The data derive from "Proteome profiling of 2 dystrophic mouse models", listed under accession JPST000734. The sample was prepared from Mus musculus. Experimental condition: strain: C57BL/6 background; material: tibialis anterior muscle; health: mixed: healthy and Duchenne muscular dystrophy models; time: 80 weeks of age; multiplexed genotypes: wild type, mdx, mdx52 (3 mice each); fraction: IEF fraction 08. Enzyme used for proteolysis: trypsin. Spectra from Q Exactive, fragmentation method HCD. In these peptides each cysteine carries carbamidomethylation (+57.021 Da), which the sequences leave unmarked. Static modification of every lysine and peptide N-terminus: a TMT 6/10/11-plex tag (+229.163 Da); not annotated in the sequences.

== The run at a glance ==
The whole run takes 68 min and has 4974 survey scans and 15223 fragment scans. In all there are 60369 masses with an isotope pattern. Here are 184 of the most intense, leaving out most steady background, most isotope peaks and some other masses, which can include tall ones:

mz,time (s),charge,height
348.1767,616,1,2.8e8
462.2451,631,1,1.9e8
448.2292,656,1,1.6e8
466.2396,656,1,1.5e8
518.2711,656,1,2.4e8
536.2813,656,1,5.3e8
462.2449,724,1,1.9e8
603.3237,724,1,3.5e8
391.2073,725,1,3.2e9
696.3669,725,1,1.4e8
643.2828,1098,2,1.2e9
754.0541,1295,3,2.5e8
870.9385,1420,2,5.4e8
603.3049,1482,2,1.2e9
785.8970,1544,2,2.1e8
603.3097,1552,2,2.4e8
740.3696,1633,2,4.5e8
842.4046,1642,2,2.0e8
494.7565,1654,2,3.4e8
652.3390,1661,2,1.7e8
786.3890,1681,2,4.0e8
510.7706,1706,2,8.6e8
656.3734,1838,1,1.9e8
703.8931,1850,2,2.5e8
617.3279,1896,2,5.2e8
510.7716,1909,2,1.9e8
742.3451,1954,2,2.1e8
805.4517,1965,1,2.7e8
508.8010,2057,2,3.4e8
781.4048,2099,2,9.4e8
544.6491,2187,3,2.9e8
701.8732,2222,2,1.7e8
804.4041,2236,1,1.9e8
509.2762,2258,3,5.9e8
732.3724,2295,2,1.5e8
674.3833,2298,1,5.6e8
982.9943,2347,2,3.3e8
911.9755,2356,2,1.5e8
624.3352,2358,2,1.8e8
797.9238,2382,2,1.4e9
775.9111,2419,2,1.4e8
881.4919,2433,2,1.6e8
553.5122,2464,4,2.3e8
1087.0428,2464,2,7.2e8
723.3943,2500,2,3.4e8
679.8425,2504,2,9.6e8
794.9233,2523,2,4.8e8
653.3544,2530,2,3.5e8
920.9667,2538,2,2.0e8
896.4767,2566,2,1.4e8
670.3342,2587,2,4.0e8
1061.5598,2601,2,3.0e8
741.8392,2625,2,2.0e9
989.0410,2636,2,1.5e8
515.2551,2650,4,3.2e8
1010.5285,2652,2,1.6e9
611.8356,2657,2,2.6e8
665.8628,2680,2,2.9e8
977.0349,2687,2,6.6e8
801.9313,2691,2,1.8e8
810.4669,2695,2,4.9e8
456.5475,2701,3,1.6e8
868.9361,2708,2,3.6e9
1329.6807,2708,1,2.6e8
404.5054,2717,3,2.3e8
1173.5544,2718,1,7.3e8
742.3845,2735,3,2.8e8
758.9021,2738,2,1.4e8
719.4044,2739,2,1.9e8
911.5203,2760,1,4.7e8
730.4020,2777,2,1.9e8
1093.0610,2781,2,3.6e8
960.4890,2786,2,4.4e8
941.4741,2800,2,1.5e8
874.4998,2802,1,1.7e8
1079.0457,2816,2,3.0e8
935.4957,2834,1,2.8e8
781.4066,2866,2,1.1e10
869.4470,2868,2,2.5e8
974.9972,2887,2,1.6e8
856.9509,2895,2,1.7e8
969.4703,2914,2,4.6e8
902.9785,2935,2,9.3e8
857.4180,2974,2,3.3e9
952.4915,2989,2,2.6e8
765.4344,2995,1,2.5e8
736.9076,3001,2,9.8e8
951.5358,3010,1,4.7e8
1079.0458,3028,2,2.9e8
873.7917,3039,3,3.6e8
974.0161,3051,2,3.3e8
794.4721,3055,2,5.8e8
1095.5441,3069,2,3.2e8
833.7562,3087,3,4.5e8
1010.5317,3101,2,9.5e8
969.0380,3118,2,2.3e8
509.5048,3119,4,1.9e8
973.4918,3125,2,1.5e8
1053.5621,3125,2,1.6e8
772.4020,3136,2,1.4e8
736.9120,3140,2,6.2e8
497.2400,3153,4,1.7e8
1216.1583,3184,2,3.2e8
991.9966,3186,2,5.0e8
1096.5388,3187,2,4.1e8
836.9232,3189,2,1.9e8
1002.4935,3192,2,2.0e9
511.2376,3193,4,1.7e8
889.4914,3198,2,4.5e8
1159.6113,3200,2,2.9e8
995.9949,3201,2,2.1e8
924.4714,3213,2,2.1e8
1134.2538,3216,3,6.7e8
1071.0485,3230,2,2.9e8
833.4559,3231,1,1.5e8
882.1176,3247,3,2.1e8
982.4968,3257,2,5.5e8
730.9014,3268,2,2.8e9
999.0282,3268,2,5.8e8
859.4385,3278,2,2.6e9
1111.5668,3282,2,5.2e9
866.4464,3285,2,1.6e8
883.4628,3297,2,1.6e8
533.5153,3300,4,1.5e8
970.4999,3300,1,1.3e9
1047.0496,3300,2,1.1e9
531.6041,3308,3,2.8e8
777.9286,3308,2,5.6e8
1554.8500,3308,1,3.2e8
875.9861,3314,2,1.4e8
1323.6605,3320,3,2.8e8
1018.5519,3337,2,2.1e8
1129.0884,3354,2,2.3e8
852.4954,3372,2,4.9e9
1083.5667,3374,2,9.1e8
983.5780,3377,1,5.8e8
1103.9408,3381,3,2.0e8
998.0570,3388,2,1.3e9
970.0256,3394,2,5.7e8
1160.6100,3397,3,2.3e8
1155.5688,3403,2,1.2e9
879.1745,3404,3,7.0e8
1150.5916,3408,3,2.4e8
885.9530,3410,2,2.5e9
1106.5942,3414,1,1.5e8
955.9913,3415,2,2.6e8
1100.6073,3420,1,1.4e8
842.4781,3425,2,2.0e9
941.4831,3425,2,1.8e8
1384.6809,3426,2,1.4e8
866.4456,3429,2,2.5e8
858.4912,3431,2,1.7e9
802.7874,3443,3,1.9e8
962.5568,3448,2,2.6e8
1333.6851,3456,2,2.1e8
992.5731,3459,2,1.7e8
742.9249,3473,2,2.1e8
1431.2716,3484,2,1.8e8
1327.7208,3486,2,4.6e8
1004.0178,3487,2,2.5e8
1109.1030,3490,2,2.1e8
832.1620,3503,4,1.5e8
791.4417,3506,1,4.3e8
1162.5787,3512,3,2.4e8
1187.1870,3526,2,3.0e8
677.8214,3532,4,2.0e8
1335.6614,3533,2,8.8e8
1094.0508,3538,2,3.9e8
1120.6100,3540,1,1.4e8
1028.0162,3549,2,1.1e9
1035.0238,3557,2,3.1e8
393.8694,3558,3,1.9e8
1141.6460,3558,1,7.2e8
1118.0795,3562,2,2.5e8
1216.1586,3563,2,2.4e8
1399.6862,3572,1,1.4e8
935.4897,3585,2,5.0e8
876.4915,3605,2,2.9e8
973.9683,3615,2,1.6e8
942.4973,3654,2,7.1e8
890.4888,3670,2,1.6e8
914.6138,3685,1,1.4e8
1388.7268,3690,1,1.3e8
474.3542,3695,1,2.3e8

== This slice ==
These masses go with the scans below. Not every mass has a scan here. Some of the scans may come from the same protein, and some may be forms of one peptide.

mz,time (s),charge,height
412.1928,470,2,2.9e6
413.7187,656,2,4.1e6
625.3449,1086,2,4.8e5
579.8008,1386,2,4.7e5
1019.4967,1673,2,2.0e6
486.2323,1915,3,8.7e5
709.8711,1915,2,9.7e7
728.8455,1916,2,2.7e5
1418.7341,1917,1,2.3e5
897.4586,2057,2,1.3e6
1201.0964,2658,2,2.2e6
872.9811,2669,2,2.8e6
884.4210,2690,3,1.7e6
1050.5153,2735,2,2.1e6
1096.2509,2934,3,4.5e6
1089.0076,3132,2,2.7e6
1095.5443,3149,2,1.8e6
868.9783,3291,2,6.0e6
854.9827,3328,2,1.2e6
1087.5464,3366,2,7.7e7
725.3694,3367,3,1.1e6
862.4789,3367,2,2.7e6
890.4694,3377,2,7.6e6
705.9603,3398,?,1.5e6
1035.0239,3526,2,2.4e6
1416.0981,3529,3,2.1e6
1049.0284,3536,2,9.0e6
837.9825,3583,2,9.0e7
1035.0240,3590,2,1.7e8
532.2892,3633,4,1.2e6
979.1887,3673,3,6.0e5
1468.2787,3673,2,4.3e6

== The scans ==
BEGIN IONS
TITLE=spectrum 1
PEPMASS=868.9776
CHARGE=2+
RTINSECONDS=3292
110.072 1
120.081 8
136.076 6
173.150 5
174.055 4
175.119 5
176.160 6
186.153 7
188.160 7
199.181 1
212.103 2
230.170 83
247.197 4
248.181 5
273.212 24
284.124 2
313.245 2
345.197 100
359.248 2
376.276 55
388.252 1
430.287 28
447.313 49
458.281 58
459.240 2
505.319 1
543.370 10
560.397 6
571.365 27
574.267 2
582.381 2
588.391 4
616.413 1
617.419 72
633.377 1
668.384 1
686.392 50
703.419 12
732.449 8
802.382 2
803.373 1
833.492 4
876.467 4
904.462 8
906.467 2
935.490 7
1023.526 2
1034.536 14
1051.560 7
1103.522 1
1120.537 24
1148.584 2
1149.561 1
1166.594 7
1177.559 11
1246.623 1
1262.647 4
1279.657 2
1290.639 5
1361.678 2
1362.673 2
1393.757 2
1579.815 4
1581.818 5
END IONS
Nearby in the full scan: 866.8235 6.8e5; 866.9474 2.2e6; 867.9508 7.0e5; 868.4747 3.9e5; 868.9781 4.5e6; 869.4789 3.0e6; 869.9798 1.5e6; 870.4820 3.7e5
Best hit: DLIDW(+31.99)TDGIAK
ID confidence: good
Peak labels: whole tag = 230.17 | b1 = 345.20 | y1-NH3 = 359.25 | y1 = 376.28 | a2 = 430.29 | y2 = 447.31 | b2 = 458.28 | a3 = 543.37 | y3 = 560.40 | b3 = 571.37 | y4 = 617.42 | b4-H2O = 668.38 | b4 = 686.39 | y5 = 732.45 | y6 = 833.49 | a5 = 876.47 | b5 = 904.46 | y7-NH3 = 1034.54 | y7 = 1051.56 | b7 = 1120.54 | y8-H2O = 1148.58 | y8-NH3 = 1149.56 | y8 = 1166.59 | b8 = 1177.56 | y9-NH3 = 1262.65 | b9 = 1290.64 | b10 = 1361.68 | b10+i = 1362.67

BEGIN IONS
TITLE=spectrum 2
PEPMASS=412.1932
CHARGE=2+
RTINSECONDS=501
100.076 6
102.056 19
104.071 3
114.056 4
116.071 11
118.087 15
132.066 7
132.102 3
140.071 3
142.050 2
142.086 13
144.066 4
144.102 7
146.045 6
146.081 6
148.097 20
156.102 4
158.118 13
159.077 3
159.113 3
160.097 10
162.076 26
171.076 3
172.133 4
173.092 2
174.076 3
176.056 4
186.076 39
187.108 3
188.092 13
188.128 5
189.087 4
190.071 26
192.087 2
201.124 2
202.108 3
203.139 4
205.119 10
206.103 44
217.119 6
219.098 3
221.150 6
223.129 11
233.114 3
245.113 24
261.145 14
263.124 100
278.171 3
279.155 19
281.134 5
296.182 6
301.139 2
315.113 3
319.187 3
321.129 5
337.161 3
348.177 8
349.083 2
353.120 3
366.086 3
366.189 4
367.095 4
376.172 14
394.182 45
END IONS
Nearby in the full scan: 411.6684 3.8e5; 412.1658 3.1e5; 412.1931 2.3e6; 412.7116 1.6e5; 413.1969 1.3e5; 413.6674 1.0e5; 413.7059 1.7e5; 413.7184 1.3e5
Best hit: not identified

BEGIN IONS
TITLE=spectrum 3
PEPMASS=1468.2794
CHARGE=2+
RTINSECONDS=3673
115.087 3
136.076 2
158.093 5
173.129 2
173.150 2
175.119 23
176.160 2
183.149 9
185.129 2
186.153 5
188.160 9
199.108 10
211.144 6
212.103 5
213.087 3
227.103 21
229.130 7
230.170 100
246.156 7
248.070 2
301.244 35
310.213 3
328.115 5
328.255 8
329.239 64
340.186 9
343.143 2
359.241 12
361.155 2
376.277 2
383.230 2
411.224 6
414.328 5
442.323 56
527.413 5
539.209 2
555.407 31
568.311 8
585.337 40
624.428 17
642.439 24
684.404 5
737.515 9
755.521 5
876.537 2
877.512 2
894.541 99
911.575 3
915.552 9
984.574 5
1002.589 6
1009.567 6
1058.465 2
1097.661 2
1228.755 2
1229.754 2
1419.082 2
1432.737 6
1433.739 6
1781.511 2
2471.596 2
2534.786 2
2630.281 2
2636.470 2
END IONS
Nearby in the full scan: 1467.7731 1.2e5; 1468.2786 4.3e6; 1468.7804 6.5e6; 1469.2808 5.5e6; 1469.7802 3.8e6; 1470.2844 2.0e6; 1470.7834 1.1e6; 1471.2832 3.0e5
Best hit: VLLSICSLLCDPNPDDPLVPEIAR
ID confidence: firm
Peak labels: y1-NH3 = 158.09 | y1 = 175.12 | internal-PL-CO = 183.15 | internal-IA = 185.13 | internal-PE-CO = 199.11 | internal-PL = 211.14 | internal-PN = 212.10 | internal-DP = 213.09 | internal-PE = 227.10 | y2-NH3 = 229.13 | whole tag = 230.17 | y2 = 246.16 | internal-CS = 248.07 | a1 = 301.24 | internal-PLV = 310.21 | internal-PDD = 328.12 | b1 = 329.24 | internal-PEI = 340.19 | internal-SIC-H2O = 343.14 | y3 = 359.24 | internal-SIC = 361.16 | internal-PEIA = 411.22 | a2 = 414.33 | b2 = 442.32 | a3 = 527.41 | internal-PNPDD = 539.21 | b3 = 555.41 | y5-NH3 = 568.31 | y5 = 585.34 | b4-H2O = 624.43 | b4 = 642.44 | y6 = 684.40 | b5-H2O = 737.52 | b5 = 755.52 | y8-H2O = 876.54 | y8-NH3 = 877.51 | y8 = 894.54 | b6 = 915.55 | b7-H2O = 984.57 | b7 = 1002.59 | y9 = 1009.57 | b8-H2O = 1097.66 | b9 = 1228.76 | b9+i = 1229.75 | y13 = 1432.74 | y13+i = 1433.74

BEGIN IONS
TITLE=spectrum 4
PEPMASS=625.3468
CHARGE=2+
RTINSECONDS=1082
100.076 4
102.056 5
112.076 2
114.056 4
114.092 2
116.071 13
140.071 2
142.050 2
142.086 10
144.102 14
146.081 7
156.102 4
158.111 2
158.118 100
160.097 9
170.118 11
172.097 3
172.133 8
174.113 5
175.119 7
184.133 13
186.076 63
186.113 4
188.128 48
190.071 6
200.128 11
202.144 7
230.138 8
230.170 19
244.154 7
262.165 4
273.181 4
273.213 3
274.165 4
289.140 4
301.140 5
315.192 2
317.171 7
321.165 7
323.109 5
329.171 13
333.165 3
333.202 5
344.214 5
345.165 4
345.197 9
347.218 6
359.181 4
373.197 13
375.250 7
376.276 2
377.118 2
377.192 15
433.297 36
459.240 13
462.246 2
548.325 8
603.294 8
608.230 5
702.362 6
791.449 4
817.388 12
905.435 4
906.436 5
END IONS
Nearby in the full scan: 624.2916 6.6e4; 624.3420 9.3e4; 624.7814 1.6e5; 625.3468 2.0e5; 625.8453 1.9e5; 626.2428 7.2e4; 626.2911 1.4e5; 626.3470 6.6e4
Best hit: NDGSVN(+0.98)GK
ID confidence: fair
Peak labels: whole tag = 230.17 | b1 = 344.21 | y1 = 376.28 | y2 = 433.30 | b2 = 459.24 | y3 = 548.33 | b4 = 603.29 | b5 = 702.36 | y6 = 791.45 | b6 = 817.39

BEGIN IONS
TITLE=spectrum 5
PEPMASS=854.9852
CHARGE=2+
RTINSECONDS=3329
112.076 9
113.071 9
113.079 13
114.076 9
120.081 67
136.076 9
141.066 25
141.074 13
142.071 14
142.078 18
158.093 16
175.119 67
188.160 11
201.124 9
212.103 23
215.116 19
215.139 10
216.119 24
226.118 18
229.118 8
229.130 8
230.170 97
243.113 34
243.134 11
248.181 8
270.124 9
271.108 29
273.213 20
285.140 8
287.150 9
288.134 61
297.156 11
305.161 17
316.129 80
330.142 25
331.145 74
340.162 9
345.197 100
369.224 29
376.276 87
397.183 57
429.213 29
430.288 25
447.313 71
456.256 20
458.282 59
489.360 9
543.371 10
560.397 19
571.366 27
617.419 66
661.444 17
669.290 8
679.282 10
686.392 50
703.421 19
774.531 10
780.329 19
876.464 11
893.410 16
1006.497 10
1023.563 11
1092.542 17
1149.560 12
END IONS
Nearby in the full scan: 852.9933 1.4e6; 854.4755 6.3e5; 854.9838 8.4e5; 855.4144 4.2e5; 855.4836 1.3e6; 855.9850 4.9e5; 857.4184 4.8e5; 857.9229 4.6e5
Compared with scan 1, the neutral mass is about 27.98 Da lighter. The peaks in common include scan 1's b1, b2, b3, b4, y1, y2, y3 and y4. Shifted by that mass: that scan's b5 to 876.46, b7 to 1092.54, b8 to 1149.56, y7 to 1023.56.
Best hit: DLIDW(+3.99)TDGIAK
ID confidence: good
Peak labels: whole tag = 230.17 | b1 = 345.20 | y1 = 376.28 | a2 = 430.29 | y2 = 447.31 | b2 = 458.28 | a3 = 543.37 | y3 = 560.40 | b3 = 571.37 | y4 = 617.42 | b4 = 686.39 | b5 = 876.46 | y7 = 1023.56 | b7 = 1092.54 | b8 = 1149.56

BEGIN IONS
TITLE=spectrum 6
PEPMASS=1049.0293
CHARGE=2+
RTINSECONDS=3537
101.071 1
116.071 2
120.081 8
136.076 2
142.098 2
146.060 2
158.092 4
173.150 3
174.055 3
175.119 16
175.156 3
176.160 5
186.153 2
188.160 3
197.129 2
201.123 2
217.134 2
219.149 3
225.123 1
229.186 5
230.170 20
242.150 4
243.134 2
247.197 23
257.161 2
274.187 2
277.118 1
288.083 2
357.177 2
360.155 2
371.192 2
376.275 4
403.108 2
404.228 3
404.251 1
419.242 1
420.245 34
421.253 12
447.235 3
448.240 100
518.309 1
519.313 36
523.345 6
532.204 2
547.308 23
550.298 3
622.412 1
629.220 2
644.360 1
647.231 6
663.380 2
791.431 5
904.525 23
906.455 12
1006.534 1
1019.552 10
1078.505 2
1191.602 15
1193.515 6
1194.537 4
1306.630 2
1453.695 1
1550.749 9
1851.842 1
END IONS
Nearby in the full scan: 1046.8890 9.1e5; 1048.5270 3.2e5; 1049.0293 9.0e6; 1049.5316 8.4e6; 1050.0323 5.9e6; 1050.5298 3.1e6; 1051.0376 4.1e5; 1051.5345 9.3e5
Best hit: W(+31.99)VPFDGDDIQLEFVR
ID confidence: good
Peak labels: Imm-Q = 101.07 | Imm-F = 120.08 | y1-NH3 = 158.09 | y1 = 175.12 | internal-VP = 197.13 | internal-LE-H2O = 225.12 | whole tag = 230.17 | internal-IQ = 242.15 | internal-LE = 243.13 | y2-NH3 = 257.16 | y2 = 274.19 | internal-EF = 277.12 | internal-DGD = 288.08 | internal-DIQ = 357.18 | internal-PFD = 360.16 | internal-QLE = 371.19 | internal-DGDD = 403.11 | y3-NH3 = 404.23 | a1 = 420.25 | y3 = 421.25 | b1 = 448.24 | a2 = 519.31 | internal-PFDGD = 532.20 | b2 = 547.31 | y4 = 550.30 | b3 = 644.36 | internal-PFDGDD = 647.23 | y5 = 663.38 | b4 = 791.43 | y7 = 904.53 | b5 = 906.46 | y8 = 1019.55 | b7 = 1078.51 | y10 = 1191.60 | y12 = 1453.70 | y13 = 1550.75

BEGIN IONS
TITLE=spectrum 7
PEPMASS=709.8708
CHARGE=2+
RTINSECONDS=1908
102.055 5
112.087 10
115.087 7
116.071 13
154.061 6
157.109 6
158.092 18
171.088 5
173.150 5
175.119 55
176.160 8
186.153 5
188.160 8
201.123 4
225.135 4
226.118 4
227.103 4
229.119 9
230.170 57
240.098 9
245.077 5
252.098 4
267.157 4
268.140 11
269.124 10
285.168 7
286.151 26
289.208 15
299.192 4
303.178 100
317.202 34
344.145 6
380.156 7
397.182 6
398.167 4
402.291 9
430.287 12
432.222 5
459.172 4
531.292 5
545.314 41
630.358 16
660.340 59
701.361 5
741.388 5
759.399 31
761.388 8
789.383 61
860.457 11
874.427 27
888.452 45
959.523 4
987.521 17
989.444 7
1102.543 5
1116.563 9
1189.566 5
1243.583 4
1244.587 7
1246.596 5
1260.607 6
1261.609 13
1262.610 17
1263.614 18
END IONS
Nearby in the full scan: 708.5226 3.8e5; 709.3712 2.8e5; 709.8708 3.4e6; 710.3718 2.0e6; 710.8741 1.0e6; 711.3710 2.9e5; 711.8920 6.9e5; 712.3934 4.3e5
Best hit: SIDDEVVEQR
ID confidence: firm
Peak labels: Imm-E = 102.06 | Imm-R-NH3 = 112.09 | y1-H2O = 157.11 | y1-NH3 = 158.09 | y1 = 175.12 | internal-ID-CO = 201.12 | internal-ID = 229.12 | whole tag = 230.17 | internal-DE = 245.08 | y2-H2O = 285.17 | y2-NH3 = 286.15 | a1 = 289.21 | y2 = 303.18 | b1 = 317.20 | internal-IDD = 344.15 | a2 = 402.29 | b2 = 430.29 | y3 = 432.22 | internal-DDEV = 459.17 | y4 = 531.29 | b3 = 545.31 | y5 = 630.36 | b4 = 660.34 | precursor-NH3²⁺ = 701.36 | y6-H2O = 741.39 | y6 = 759.40 | a5 = 761.39 | b5 = 789.38 | a6 = 860.46 | y7 = 874.43 | b6 = 888.45 | a7 = 959.52 | b7 = 987.52 | y9 = 1102.54 | b8 = 1116.56

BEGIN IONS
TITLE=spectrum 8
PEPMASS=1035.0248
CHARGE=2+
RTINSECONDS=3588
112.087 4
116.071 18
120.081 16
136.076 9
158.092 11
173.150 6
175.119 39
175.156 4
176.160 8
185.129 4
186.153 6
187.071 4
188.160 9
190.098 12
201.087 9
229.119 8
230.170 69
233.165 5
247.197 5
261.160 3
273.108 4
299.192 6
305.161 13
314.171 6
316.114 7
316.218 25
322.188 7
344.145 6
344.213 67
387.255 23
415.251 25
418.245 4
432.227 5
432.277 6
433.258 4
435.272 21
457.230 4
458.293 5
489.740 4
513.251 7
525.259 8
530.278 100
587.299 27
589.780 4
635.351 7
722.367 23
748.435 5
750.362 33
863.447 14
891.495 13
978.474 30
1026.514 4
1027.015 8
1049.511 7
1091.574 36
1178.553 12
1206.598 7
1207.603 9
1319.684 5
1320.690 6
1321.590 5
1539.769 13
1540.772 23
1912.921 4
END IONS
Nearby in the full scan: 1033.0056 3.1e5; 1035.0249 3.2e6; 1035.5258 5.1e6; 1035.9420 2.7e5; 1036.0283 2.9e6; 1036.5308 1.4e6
Best hit: NADGYIDAEE(+14.02)LAEIFR
ID confidence: good
Peak labels: Imm-R-NH3 = 112.09 | Imm-F = 120.08 | Imm-Y = 136.08 | y1-NH3 = 158.09 | y1 = 175.12 | internal-LA = 185.13 | internal-AD = 187.07 | internal-AE = 201.09 | internal-ID = 229.12 | whole tag = 230.17 | internal-IF-CO = 233.17 | internal-IF = 261.16 | internal-EE(+14.02) = 273.11 | y2-NH3 = 305.16 | internal-LAE = 314.17 | internal-DAE = 316.11 | a1 = 316.22 | y2 = 322.19 | internal-AEE(+14.02) = 344.15 | b1 = 344.21 | a2 = 387.26 | b2 = 415.25 | y3-NH3 = 418.25 | y3 = 435.27 | internal-AEE(+14.02)L = 457.23 | b3-NH3 = 513.25 | b3 = 530.28 | b4 = 587.30 | y5 = 635.35 | a5 = 722.37 | y6 = 748.44 | b5 = 750.36 | b6 = 863.45 | y7 = 891.50 | b7 = 978.47 | precursor-NH3²⁺ = 1026.51 | precursor-NH3²⁺+i = 1027.02 | b8 = 1049.51 | y9 = 1091.57 | b9 = 1178.55 | y10 = 1206.60 | y10+i = 1207.60 | y11 = 1319.68 | y11+i = 1320.69 | y13 = 1539.77 | y13+i = 1540.77

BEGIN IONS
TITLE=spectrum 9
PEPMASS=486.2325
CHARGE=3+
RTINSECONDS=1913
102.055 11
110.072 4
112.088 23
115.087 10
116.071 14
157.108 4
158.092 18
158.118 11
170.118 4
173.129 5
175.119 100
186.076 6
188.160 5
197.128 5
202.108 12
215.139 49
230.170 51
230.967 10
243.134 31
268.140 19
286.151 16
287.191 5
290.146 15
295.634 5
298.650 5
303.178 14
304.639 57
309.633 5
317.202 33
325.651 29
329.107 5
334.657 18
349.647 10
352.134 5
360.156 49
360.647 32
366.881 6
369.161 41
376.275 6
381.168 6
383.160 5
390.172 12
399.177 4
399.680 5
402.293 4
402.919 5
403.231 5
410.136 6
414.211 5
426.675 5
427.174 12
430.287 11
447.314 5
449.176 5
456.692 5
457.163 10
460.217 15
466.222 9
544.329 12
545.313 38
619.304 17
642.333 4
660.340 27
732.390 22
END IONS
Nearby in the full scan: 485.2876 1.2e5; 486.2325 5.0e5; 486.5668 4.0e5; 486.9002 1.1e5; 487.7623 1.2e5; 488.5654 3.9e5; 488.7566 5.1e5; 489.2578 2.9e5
Compared with scan 7, this peptide measures about 37.95 Da heavier. Shared peaks include that scan's b1, b2, b3, b4, y1 and y2.
Best hit: SIDDEVVEQR with a calcium ion in place of two protons (+37.947 Da) (unlocalised)
ID confidence: good
Peak labels: Imm-E = 102.06 | Imm-R-NH3 = 112.09 | y1-H2O = 157.11 | y1-NH3 = 158.09 | y1 = 175.12 | whole tag = 230.17 | y2-NH3 = 286.15 | y2 = 303.18 | b1 = 317.20 | y5-H2O²⁺ = 325.65 | y5²⁺ = 334.66 | y6-H2O²⁺ = 390.17 | y6²⁺ = 399.18 | a2 = 402.29 | b2 = 430.29 | y7²⁺ = 456.69 | b3 = 545.31 | b4-H2O = 642.33 | b4 = 660.34

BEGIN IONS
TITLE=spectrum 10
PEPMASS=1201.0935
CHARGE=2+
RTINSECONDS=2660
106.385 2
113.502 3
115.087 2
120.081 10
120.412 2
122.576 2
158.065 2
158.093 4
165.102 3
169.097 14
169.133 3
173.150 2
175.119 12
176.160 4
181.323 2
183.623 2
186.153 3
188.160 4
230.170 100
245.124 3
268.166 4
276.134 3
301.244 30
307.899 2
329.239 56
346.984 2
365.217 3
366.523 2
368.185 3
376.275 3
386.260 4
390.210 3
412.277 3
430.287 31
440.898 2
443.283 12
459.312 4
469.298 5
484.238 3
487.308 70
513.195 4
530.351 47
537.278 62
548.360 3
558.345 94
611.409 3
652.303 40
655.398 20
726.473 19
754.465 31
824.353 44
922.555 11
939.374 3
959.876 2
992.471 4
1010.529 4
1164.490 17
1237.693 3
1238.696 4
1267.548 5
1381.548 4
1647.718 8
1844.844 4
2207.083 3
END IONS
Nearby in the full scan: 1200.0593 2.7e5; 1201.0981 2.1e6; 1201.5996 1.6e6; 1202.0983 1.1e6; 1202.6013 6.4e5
Best hit: VTGAPVPAVSEPQDGDDFQSR
ID confidence: firm
Peak labels: Imm-F = 120.08 | y1-NH3 = 158.09 | internal-AP = 169.10 | y1 = 175.12 | whole tag = 230.17 | y2-NH3 = 245.12 | internal-APV = 268.17 | internal-FQ = 276.13 | a1 = 301.24 | b1 = 329.24 | internal-APVP = 365.22 | y3 = 390.21 | b2-H2O = 412.28 | b2 = 430.29 | a3 = 459.31 | b3-H2O = 469.30 | internal-PAVSE = 484.24 | b3 = 487.31 | internal-PQDGD = 513.20 | a4 = 530.35 | y4 = 537.28 | b4 = 558.35 | y5 = 652.30 | b5 = 655.40 | a6 = 726.47 | b6 = 754.47 | y7 = 824.35 | b8 = 922.56 | y8 = 939.37 | y10 = 1164.49 | b11 = 1237.69 | b11+i = 1238.70 | y15 = 1647.72

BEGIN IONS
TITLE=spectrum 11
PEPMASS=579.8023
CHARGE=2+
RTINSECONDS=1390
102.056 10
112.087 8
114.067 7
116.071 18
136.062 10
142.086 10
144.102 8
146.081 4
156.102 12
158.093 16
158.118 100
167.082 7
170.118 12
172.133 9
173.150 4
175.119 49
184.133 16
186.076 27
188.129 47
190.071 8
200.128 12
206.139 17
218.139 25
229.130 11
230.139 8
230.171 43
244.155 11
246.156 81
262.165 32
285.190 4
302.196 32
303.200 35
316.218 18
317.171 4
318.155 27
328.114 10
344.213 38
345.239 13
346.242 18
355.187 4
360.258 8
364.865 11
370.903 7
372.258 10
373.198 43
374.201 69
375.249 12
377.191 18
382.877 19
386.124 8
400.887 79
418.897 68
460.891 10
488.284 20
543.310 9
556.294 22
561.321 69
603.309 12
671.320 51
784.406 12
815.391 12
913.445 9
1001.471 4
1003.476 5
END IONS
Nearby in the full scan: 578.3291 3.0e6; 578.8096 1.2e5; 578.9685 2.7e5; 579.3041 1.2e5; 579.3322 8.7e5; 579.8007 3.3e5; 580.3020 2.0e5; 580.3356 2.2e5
Best hit: NPDDLEAR
ID confidence: firm
Peak labels: Imm-E = 102.06 | Imm-R-NH3 = 112.09 | y1-NH3 = 158.09 | y1 = 175.12 | y2-NH3 = 229.13 | whole tag = 230.17 | y2 = 246.16 | a1 = 316.22 | internal-PDD = 328.11 | b1 = 344.21 | y4 = 488.28 | b3 = 556.29 | y5 = 603.31 | b4 = 671.32 | b5 = 784.41 | y7 = 815.39 | b6 = 913.45

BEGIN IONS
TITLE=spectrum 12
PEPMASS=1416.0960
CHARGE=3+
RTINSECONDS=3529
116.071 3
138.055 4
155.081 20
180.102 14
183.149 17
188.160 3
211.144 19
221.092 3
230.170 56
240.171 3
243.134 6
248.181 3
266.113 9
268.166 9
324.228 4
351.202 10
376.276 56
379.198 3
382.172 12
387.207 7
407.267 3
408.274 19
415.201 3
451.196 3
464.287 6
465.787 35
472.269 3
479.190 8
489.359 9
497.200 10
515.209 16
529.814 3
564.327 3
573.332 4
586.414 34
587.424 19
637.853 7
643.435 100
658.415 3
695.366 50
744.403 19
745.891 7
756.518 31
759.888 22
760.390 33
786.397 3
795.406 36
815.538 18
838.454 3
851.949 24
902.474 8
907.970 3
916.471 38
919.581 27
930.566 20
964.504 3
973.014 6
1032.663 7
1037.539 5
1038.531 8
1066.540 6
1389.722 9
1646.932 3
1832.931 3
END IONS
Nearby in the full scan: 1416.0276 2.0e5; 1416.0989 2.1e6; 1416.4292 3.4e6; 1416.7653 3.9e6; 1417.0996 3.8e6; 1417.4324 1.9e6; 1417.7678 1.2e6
Best hit: KLDDQSEDEALELEGPLIM(+15.99)PGSGTDVLYIGPLK
ID confidence: firm
Peak labels: internal-GP = 155.08 | internal-PL-CO = 183.15 | internal-PL = 211.14 | whole tag = 230.17 | internal-LE = 243.13 | internal-GPL = 268.17 | internal-PLI = 324.23 | y1 = 376.28 | b3²⁺ = 408.27 | internal-IM(+15.99)PG = 415.20 | b4²⁺ = 465.79 | y2 = 489.36 | internal-PGSGTD = 515.21 | b5²⁺ = 529.81 | b6-H2O²⁺ = 564.33 | b6²⁺ = 573.33 | y3 = 586.41 | b1 = 587.42 | b7²⁺ = 637.85 | y4 = 643.44 | b8²⁺ = 695.37 | y5 = 756.52 | b9²⁺ = 759.89 | b9²⁺+i = 760.39 | b10-H2O²⁺ = 786.40 | b10²⁺ = 795.41 | b3 = 815.54 | b11²⁺ = 851.95 | b12²⁺ = 916.47 | y6 = 919.58 | b4 = 930.57 | b13-NH3²⁺ = 964.50 | b13²⁺ = 973.01 | y7 = 1032.66 | b14²⁺ = 1037.54 | b8 = 1389.72

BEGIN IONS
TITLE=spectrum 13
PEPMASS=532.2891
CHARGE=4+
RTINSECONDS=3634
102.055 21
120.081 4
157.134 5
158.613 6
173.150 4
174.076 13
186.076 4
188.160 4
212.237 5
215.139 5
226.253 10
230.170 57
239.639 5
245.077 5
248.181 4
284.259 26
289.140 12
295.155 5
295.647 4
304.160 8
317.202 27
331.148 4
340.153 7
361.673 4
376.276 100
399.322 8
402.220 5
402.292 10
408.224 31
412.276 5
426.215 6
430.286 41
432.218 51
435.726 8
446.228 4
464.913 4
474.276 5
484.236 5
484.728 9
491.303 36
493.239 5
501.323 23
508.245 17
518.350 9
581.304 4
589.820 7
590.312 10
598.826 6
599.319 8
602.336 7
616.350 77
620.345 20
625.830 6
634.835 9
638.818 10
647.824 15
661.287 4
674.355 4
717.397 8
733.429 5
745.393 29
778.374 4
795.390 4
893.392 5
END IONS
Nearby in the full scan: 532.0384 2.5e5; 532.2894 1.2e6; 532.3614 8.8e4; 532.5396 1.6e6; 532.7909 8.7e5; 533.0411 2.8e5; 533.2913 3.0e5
Best hit: SLADELALVDVLEDK with a calcium ion in place of two protons (+37.947 Da) (unlocalised)
ID confidence: good
Peak labels: Imm-E = 102.06 | whole tag = 230.17 | internal-DE = 245.08 | b1 = 317.20 | y1 = 376.28 | a2 = 402.29 | b2-H2O = 412.28 | b2 = 430.29 | y2-NH3 = 474.28 | y6-H2O²⁺ = 484.24 | y6-NH3²⁺ = 484.73 | y2 = 491.30 | y6²⁺ = 493.24 | b3 = 501.32 | y8-H2O²⁺ = 590.31 | y8²⁺ = 599.32 | y3-H2O = 602.34 | b4 = 616.35 | y3 = 620.35 | y9-H2O²⁺ = 625.83 | y9²⁺ = 634.84 | a5 = 717.40 | y4 = 733.43 | b5 = 745.39

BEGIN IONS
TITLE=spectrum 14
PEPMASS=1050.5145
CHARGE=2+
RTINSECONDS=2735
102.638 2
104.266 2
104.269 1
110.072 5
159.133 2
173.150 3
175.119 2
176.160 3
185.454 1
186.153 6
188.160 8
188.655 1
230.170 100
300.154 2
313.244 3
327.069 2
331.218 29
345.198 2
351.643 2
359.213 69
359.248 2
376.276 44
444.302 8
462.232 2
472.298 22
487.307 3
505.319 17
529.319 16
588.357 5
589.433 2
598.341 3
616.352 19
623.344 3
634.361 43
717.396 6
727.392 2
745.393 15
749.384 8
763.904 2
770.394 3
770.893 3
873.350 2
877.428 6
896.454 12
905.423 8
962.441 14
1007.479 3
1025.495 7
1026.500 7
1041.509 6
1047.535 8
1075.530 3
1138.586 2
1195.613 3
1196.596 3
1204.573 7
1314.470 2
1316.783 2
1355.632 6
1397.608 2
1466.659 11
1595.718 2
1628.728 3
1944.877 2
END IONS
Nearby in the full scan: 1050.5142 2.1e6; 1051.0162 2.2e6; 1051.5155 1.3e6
Best hit: ELGSECGIEFDEEK
ID confidence: firm
Peak labels: whole tag = 230.17 | internal-GIE = 300.15 | a1 = 331.22 | b1 = 359.21 | y1-NH3 = 359.25 | y1 = 376.28 | a2 = 444.30 | b2 = 472.30 | y2-H2O = 487.31 | y2 = 505.32 | b3 = 529.32 | a4 = 588.36 | b4-H2O = 598.34 | b4 = 616.35 | y3 = 634.36 | a5 = 717.40 | b5 = 745.39 | y4 = 749.38 | a6 = 877.43 | y5 = 896.45 | b6 = 905.42 | b7 = 962.44 | y6 = 1025.50 | y6+i = 1026.50 | precursor-H2O²⁺ = 1041.51 | a8 = 1047.54 | b8 = 1075.53 | y7 = 1138.59 | y8 = 1195.61 | b9 = 1204.57 | y9 = 1355.63 | b11 = 1466.66 | b12 = 1595.72 | y12 = 1628.73

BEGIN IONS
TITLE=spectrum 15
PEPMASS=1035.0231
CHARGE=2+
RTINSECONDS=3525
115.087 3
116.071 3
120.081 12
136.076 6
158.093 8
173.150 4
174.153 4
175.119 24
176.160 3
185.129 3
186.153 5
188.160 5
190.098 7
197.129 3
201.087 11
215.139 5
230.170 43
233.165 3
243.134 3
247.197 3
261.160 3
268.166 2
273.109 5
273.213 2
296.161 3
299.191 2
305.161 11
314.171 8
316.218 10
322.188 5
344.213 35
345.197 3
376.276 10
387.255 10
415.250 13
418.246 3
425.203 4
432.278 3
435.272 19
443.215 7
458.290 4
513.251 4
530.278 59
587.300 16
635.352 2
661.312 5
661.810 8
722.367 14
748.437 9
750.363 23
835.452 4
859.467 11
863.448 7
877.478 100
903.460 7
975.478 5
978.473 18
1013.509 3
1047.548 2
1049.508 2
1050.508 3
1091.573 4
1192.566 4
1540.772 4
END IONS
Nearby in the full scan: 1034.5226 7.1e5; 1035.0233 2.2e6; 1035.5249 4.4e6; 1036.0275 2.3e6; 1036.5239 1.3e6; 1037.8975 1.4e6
Same precursor as scan 8. A modification may sit on another residue here, which would move the fragments between the two sites. Recurring here: scan 8's b7, b8, y1, y2, y3, y5, y6 and y9.
Best hit: NADGYIDAE(+14.02)ELAEIFR
ID confidence: good
Peak labels: Imm-F = 120.08 | Imm-Y = 136.08 | y1-NH3 = 158.09 | y1 = 175.12 | internal-LA = 185.13 | internal-AE = 201.09 | internal-EL-CO = 215.14 | whole tag = 230.17 | internal-IF-CO = 233.17 | internal-EL = 243.13 | internal-IF = 261.16 | internal-E(+14.02)E = 273.11 | internal-ELA-H2O = 296.16 | y2-NH3 = 305.16 | internal-ELA = 314.17 | a1 = 316.22 | y2 = 322.19 | b1 = 344.21 | a2 = 387.26 | b2 = 415.25 | y3-NH3 = 418.25 | y3 = 435.27 | internal-IDAE(+14.02) = 443.22 | b3-NH3 = 513.25 | b3 = 530.28 | b4 = 587.30 | y5 = 635.35 | a5 = 722.37 | y6 = 748.44 | b5 = 750.36 | a6 = 835.45 | y7-H2O = 859.47 | b6 = 863.45 | y7 = 877.48 | b7 = 978.47 | b8 = 1049.51 | y9 = 1091.57 | b9 = 1192.57

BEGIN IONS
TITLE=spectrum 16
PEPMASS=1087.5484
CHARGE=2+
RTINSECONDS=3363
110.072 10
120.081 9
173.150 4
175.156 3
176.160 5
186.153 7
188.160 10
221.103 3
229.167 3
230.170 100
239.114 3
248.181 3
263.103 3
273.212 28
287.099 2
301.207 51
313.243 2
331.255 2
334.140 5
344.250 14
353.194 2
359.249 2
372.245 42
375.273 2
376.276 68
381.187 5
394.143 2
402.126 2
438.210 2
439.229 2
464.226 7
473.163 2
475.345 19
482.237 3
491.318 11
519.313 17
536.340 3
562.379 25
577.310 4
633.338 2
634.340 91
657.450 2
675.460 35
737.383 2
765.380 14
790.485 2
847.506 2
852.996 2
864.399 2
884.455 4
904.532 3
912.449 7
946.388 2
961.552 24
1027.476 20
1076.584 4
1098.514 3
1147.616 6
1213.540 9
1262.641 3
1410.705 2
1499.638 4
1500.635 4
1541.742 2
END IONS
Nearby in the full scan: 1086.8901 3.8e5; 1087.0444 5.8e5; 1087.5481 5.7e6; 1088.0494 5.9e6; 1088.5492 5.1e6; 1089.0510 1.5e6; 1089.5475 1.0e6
Best hit: AAFDMFDADGGGDISVK
ID confidence: firm
Peak labels: Imm-F = 120.08 | whole tag = 230.17 | internal-FD = 263.10 | a1 = 273.21 | internal-DGGG = 287.10 | b1 = 301.21 | internal-AFD = 334.14 | a2 = 344.25 | y1-NH3 = 359.25 | b2 = 372.25 | y1 = 376.28 | internal-FDM = 394.14 | y2 = 475.35 | a3 = 491.32 | b3 = 519.31 | y3 = 562.38 | b4 = 634.34 | y4-H2O = 657.45 | y4 = 675.46 | a5 = 737.38 | b5 = 765.38 | y5 = 790.49 | y6 = 847.51 | a6 = 884.46 | y7 = 904.53 | b6 = 912.45 | y8 = 961.55 | b7 = 1027.48 | y9 = 1076.58 | b8 = 1098.51 | y10 = 1147.62 | b9 = 1213.54 | y11 = 1262.64 | b13 = 1499.64 | b13+i = 1500.64

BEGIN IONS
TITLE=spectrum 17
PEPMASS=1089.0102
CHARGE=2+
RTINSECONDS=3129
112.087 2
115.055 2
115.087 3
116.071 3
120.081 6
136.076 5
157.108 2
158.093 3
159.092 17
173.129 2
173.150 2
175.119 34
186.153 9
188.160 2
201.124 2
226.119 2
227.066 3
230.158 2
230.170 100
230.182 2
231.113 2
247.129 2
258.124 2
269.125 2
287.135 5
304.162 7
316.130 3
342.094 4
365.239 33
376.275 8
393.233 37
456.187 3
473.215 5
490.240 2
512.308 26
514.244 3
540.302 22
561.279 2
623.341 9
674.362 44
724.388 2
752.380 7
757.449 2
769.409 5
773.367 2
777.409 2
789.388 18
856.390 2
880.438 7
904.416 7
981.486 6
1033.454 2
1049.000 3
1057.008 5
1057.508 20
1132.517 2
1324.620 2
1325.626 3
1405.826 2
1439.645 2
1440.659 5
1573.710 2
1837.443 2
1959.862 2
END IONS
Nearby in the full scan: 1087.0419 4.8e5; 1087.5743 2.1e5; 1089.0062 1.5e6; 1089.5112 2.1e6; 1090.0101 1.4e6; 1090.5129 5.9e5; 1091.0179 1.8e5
Best hit: YFM(+15.99)EQTVEDN(+0.98)LAWER
ID confidence: firm
Peak labels: Imm-R-NH3 = 112.09 | Imm-F = 120.08 | Imm-Y = 136.08 | y1-H2O = 157.11 | y1-NH3 = 158.09 | Imm-W = 159.09 | internal-TV-CO = 173.13 | y1 = 175.12 | internal-TV = 201.12 | whole tag = 230.17 | internal-AW = 258.12 | y2-NH3 = 287.14 | y2 = 304.16 | internal-WE = 316.13 | a1 = 365.24 | b1 = 393.23 | y3-NH3 = 473.22 | y3 = 490.24 | a2 = 512.31 | b2 = 540.30 | y4 = 561.28 | b3-CH4SO = 623.34 | y5 = 674.36 | b4-CH4SO = 752.38 | y6 = 789.39 | b5-CH4SO = 880.44 | y7 = 904.42 | b6-CH4SO = 981.49 | y8 = 1033.45 | precursor-CH4SO²⁺ = 1057.01 | y9 = 1132.52 | b9-CH4SO = 1324.62 | b9-CH4SO+i = 1325.63 | b10-CH4SO = 1439.65 | y13-CH4SO = 1573.71

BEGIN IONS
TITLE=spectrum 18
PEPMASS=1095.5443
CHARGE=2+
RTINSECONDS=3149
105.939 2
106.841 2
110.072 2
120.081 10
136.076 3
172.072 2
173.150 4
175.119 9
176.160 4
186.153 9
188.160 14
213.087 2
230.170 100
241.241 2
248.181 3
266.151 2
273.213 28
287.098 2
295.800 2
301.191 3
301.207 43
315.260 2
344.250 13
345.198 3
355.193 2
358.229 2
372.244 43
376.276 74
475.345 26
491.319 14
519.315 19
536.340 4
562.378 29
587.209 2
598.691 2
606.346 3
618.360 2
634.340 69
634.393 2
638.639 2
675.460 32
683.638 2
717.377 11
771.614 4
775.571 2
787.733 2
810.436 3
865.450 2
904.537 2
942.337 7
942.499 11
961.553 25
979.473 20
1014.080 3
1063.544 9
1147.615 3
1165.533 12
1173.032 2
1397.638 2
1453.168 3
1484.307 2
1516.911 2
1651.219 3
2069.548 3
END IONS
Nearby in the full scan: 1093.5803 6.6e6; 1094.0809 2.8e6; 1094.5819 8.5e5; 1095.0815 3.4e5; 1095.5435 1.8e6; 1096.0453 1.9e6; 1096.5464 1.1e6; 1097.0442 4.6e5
Relative to scan 16, this peptide measures about 15.99 Da heavier. Recurring here: scan 16's b4, y1, y2, y3, y4, y7, y8 and y10.
Best hit: AAFDM(+15.99)FDADGGGDISVK
ID confidence: firm
Peak labels: Imm-F = 120.08 | internal-GGG = 172.07 | whole tag = 230.17 | a1 = 273.21 | internal-DGGG = 287.10 | b1 = 301.21 | a2 = 344.25 | b2 = 372.24 | y1 = 376.28 | y2 = 475.35 | a3 = 491.32 | b3 = 519.32 | y3 = 562.38 | a4 = 606.35 | b4 = 634.34 | y4 = 675.46 | b5-CH4SO = 717.38 | y7 = 904.54 | y8 = 961.55 | b7-CH4SO = 979.47 | precursor-CH4SO²⁺ = 1063.54 | y10 = 1147.62 | b9-CH4SO = 1165.53

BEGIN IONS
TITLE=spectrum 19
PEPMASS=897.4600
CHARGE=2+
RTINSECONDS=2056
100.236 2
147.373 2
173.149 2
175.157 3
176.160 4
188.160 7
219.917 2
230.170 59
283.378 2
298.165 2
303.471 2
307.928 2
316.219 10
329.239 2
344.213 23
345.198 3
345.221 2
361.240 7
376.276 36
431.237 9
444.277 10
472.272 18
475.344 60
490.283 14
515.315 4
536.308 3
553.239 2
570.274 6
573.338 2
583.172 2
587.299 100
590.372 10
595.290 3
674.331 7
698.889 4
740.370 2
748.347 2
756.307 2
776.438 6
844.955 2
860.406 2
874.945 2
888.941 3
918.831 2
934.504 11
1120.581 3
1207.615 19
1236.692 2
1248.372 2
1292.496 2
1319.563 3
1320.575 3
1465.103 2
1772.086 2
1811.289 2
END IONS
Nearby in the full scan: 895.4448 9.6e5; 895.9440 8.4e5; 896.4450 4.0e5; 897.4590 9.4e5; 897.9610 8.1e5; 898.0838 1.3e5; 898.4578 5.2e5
Best hit: NQN(+0.98)SWGTGEDVK
ID confidence: firm
Peak labels: whole tag = 230.17 | a1 = 316.22 | b1 = 344.21 | y1 = 376.28 | a2 = 444.28 | b2 = 472.27 | y2 = 475.34 | b3-NH3 = 570.27 | b3 = 587.30 | y3 = 590.37 | b4 = 674.33 | y5 = 776.44 | b5 = 860.41 | precursor-NH3²⁺ = 888.94 | y7 = 934.50 | y8 = 1120.58 | y9 = 1207.62 | b10 = 1319.56 | b10+i = 1320.58

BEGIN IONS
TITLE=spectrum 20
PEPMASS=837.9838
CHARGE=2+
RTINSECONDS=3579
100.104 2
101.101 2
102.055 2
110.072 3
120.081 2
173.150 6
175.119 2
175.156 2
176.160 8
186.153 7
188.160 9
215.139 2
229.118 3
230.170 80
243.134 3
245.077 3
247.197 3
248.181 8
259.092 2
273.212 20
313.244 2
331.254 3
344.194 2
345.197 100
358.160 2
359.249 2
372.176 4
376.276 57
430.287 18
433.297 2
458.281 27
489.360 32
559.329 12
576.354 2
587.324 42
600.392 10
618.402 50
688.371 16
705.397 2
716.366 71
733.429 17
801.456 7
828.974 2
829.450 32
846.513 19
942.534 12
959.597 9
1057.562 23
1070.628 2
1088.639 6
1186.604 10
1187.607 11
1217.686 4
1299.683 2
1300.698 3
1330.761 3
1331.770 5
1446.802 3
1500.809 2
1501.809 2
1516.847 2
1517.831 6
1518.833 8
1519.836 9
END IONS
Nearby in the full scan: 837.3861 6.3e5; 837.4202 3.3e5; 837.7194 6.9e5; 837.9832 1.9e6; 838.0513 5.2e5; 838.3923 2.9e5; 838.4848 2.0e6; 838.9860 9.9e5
Best hit: DIEEIIDELK
ID confidence: firm
Peak labels: Imm-E = 102.06 | internal-IE-CO = 215.14 | internal-ID = 229.12 | whole tag = 230.17 | internal-IE = 243.13 | internal-DE = 245.08 | internal-EE = 259.09 | b1 = 345.20 | internal-IDE = 358.16 | y1-NH3 = 359.25 | internal-IEE = 372.18 | y1 = 376.28 | a2 = 430.29 | b2 = 458.28 | y2 = 489.36 | a3 = 559.33 | b3 = 587.32 | y3-H2O = 600.39 | y3 = 618.40 | a4 = 688.37 | b4 = 716.37 | y4 = 733.43 | a5 = 801.46 | precursor-H2O²⁺ = 828.97 | b5 = 829.45 | y5 = 846.51 | b6 = 942.53 | y6 = 959.60 | b7 = 1057.56 | y7-H2O = 1070.63 | y7 = 1088.64 | b8 = 1186.60 | b8+i = 1187.61 | y8 = 1217.69 | b9 = 1299.68 | y9 = 1330.76 | y9+i = 1331.77

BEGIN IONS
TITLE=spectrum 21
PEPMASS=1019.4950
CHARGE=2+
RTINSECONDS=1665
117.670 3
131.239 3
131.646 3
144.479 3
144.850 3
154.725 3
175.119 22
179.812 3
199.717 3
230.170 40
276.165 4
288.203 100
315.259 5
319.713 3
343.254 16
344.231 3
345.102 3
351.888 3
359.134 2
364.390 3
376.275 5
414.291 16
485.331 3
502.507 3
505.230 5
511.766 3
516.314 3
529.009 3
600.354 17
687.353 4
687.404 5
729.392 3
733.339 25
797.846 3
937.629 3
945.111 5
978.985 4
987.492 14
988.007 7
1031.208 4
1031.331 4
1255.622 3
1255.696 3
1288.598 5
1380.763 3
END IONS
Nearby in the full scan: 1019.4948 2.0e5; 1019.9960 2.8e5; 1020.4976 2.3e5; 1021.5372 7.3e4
Best hit: LAADEEENADNNM(+15.99)K
ID confidence: firm
Peak labels: whole tag = 230.17 | a1 = 315.26 | b1 = 343.25 | y1 = 376.28 | b2 = 414.29 | b3 = 485.33 | b4 = 600.35 | b5 = 729.39 | b7 = 987.49

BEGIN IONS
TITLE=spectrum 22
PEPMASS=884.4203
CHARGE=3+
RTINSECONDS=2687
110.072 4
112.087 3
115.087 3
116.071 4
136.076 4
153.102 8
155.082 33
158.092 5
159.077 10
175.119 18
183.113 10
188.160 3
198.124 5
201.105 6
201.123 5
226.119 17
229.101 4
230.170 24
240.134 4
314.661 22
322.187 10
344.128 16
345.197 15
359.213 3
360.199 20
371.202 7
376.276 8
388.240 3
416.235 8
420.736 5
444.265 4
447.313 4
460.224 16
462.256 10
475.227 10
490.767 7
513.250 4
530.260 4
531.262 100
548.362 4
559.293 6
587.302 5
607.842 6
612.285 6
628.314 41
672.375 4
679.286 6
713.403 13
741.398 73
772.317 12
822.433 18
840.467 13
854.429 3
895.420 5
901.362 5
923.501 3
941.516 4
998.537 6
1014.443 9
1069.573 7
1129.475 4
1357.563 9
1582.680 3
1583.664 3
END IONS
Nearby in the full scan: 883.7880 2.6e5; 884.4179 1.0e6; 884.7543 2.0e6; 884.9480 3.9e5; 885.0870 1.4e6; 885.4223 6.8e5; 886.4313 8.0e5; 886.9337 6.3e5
Best hit: DADPLVTGAPGAPMDLQ(+0.98)CHDANR
ID confidence: firm
Peak labels: Imm-H = 110.07 | Imm-R-NH3 = 112.09 | internal-PG = 155.08 | y1-NH3 = 158.09 | internal-TG = 159.08 | y1 = 175.12 | internal-VT-H2O = 183.11 | internal-PM-CO = 201.11 | internal-VT = 201.12 | internal-GAP = 226.12 | internal-PM = 229.10 | whole tag = 230.17 | internal-PMD = 344.13 | b1 = 345.20 | y3 = 360.20 | a2 = 388.24 | b2 = 416.24 | y4 = 475.23 | b3-H2O = 513.25 | b3 = 531.26 | y5 = 612.29 | b4 = 628.31 | y11²⁺ = 679.29 | a5 = 713.40 | b5 = 741.40 | y6 = 772.32 | b6 = 840.47 | y7 = 901.36 | b7-H2O = 923.50 | b7 = 941.52 | b8 = 998.54 | y8 = 1014.44 | b9 = 1069.57 | y9 = 1129.48 | y11 = 1357.56 | y14 = 1582.68

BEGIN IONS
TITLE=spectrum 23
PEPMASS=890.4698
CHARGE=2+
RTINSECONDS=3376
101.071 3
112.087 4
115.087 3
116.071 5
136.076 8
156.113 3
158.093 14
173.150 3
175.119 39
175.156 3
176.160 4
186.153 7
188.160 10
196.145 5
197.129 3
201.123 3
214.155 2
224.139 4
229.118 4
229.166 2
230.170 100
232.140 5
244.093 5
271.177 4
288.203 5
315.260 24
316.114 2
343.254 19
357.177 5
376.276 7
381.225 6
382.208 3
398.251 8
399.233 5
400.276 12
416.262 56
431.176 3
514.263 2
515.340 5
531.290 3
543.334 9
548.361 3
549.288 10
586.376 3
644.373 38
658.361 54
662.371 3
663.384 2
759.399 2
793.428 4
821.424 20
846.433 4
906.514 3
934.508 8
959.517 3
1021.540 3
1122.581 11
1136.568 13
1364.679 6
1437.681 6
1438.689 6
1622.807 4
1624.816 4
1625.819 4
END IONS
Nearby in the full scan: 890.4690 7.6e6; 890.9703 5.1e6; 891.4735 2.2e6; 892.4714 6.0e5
Best hit: IGEEYISDLDQLR
ID confidence: firm
Peak labels: Imm-Q = 101.07 | Imm-R-NH3 = 112.09 | Imm-Y = 136.08 | y1-NH3 = 158.09 | y1 = 175.12 | internal-IS = 201.12 | internal-DL = 229.12 | whole tag = 230.17 | internal-DQ = 244.09 | y2-NH3 = 271.18 | y2 = 288.20 | a1 = 315.26 | internal-GEE = 316.11 | b1 = 343.25 | internal-LDQ = 357.18 | y3-H2O = 398.25 | y3-NH3 = 399.23 | b2 = 400.28 | y3 = 416.26 | internal-SDLD = 431.18 | y4-NH3 = 514.26 | y4 = 531.29 | y5 = 644.37 | b4 = 658.36 | y6 = 759.40 | a5 = 793.43 | b5 = 821.42 | y7 = 846.43 | a6 = 906.51 | b6 = 934.51 | y8 = 959.52 | b7 = 1021.54 | y9 = 1122.58 | b8 = 1136.57 | b10 = 1364.68 | y12 = 1437.68 | y12+i = 1438.69

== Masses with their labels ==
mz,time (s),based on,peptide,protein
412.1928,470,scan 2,unknown,-
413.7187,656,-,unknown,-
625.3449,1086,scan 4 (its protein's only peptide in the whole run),NDGSVN(+0.98)GK (uncertain),"Tbcb, if the peptide is right (rests on one peptide)"
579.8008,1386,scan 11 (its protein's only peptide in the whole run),NPDDLEAR,Adhfe1 (rests on one peptide)
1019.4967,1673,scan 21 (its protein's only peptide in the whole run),LAADEEENADNNM(+15.99)K,Tfrc (rests on one peptide)
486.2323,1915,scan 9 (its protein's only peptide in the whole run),SIDDEVVEQR + a calcium ion in place of two protons (+37.947 Da) (site open),Prkaa2 (rests on one peptide)
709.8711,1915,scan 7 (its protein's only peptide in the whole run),SIDDEVVEQR,Prkaa2 (rests on one peptide)
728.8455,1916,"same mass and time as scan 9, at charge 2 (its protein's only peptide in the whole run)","SIDDEVVEQR and a calcium ion in place of two protons (+37.947 Da), position not fixed by the fragments",Prkaa2 (rests on one peptide)
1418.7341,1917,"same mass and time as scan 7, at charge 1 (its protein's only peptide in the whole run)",SIDDEVVEQR,Prkaa2 (rests on one peptide)
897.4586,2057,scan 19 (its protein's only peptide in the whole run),NQN(+0.98)SWGTGEDVK,Lmnb1 (rests on one peptide)
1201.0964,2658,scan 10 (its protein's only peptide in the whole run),VTGAPVPAVSEPQDGDDFQSR,Mrps2 (rests on one peptide)
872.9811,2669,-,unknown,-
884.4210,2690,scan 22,DADPLVTGAPGAPMDLQ(+0.98)CHDANR,Myom2
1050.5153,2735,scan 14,ELGSECGIEFDEEK,Ddost
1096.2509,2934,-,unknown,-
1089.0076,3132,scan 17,YFM(+15.99)EQTVEDN(+0.98)LAWER,Myom2
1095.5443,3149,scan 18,AAFDM(+15.99)FDADGGGDISVK,Tnnc2
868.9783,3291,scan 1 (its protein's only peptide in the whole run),DLIDW(+31.99)TDGIAK,Rabgef1 (rests on one peptide)
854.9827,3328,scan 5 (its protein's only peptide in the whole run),DLIDW(+3.99)TDGIAK,Rabgef1 (rests on one peptide)
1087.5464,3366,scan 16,AAFDMFDADGGGDISVK,Tnnc2
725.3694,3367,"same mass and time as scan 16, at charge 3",AAFDMFDADGGGDISVK,Tnnc2
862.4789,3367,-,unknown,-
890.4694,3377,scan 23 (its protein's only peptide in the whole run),IGEEYISDLDQLR,"PYGM of Oryctolagus cuniculus, a contaminant (rests on one peptide)"
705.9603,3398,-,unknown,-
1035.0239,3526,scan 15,NADGYIDAE(+14.02)ELAEIFR,Tnnc2
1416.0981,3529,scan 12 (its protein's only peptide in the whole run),KLDDQSEDEALELEGPLIM(+15.99)PGSGTDVLYIGPLK,Fermt2 (rests on one peptide)
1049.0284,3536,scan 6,W(+31.99)VPFDGDDIQLEFVR,Ddost
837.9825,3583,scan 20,DIEEIIDELK,Ndufv2
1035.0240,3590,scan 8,NADGYIDAEE(+14.02)LAEIFR,Tnnc2
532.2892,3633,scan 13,SLADELALVDVLEDK + a calcium ion in place of two protons (+37.947 Da) (site open),Ldhb
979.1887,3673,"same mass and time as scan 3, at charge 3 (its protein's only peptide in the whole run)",VLLSICSLLCDPNPDDPLVPEIAR,Ube2d3 (or a close relative) (rests on one peptide)
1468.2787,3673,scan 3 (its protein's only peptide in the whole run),VLLSICSLLCDPNPDDPLVPEIAR,Ube2d3 (or a close relative) (rests on one peptide)

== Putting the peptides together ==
- Scans 6 and 14: 2 peptides of Dolichyl-diphosphooligosaccharide--protein glycosyltransferase 48 kDa subunit (Ddost, O54734). These scans cover residues 125-138 and 330-344 of its 441 residues.
- Scans 8, 15, 16 and 18: 2 peptides of Troponin C, skeletal muscle (Tnnc2, P20801). These scans cover residues 22-38 and 106-121 of its 160 residues.
- Scans 17 and 22: 2 peptides of Myomesin 2 (Myom2, Q14BI5). These scans cover residues 129-143 and 374-396 of its 1463 residues.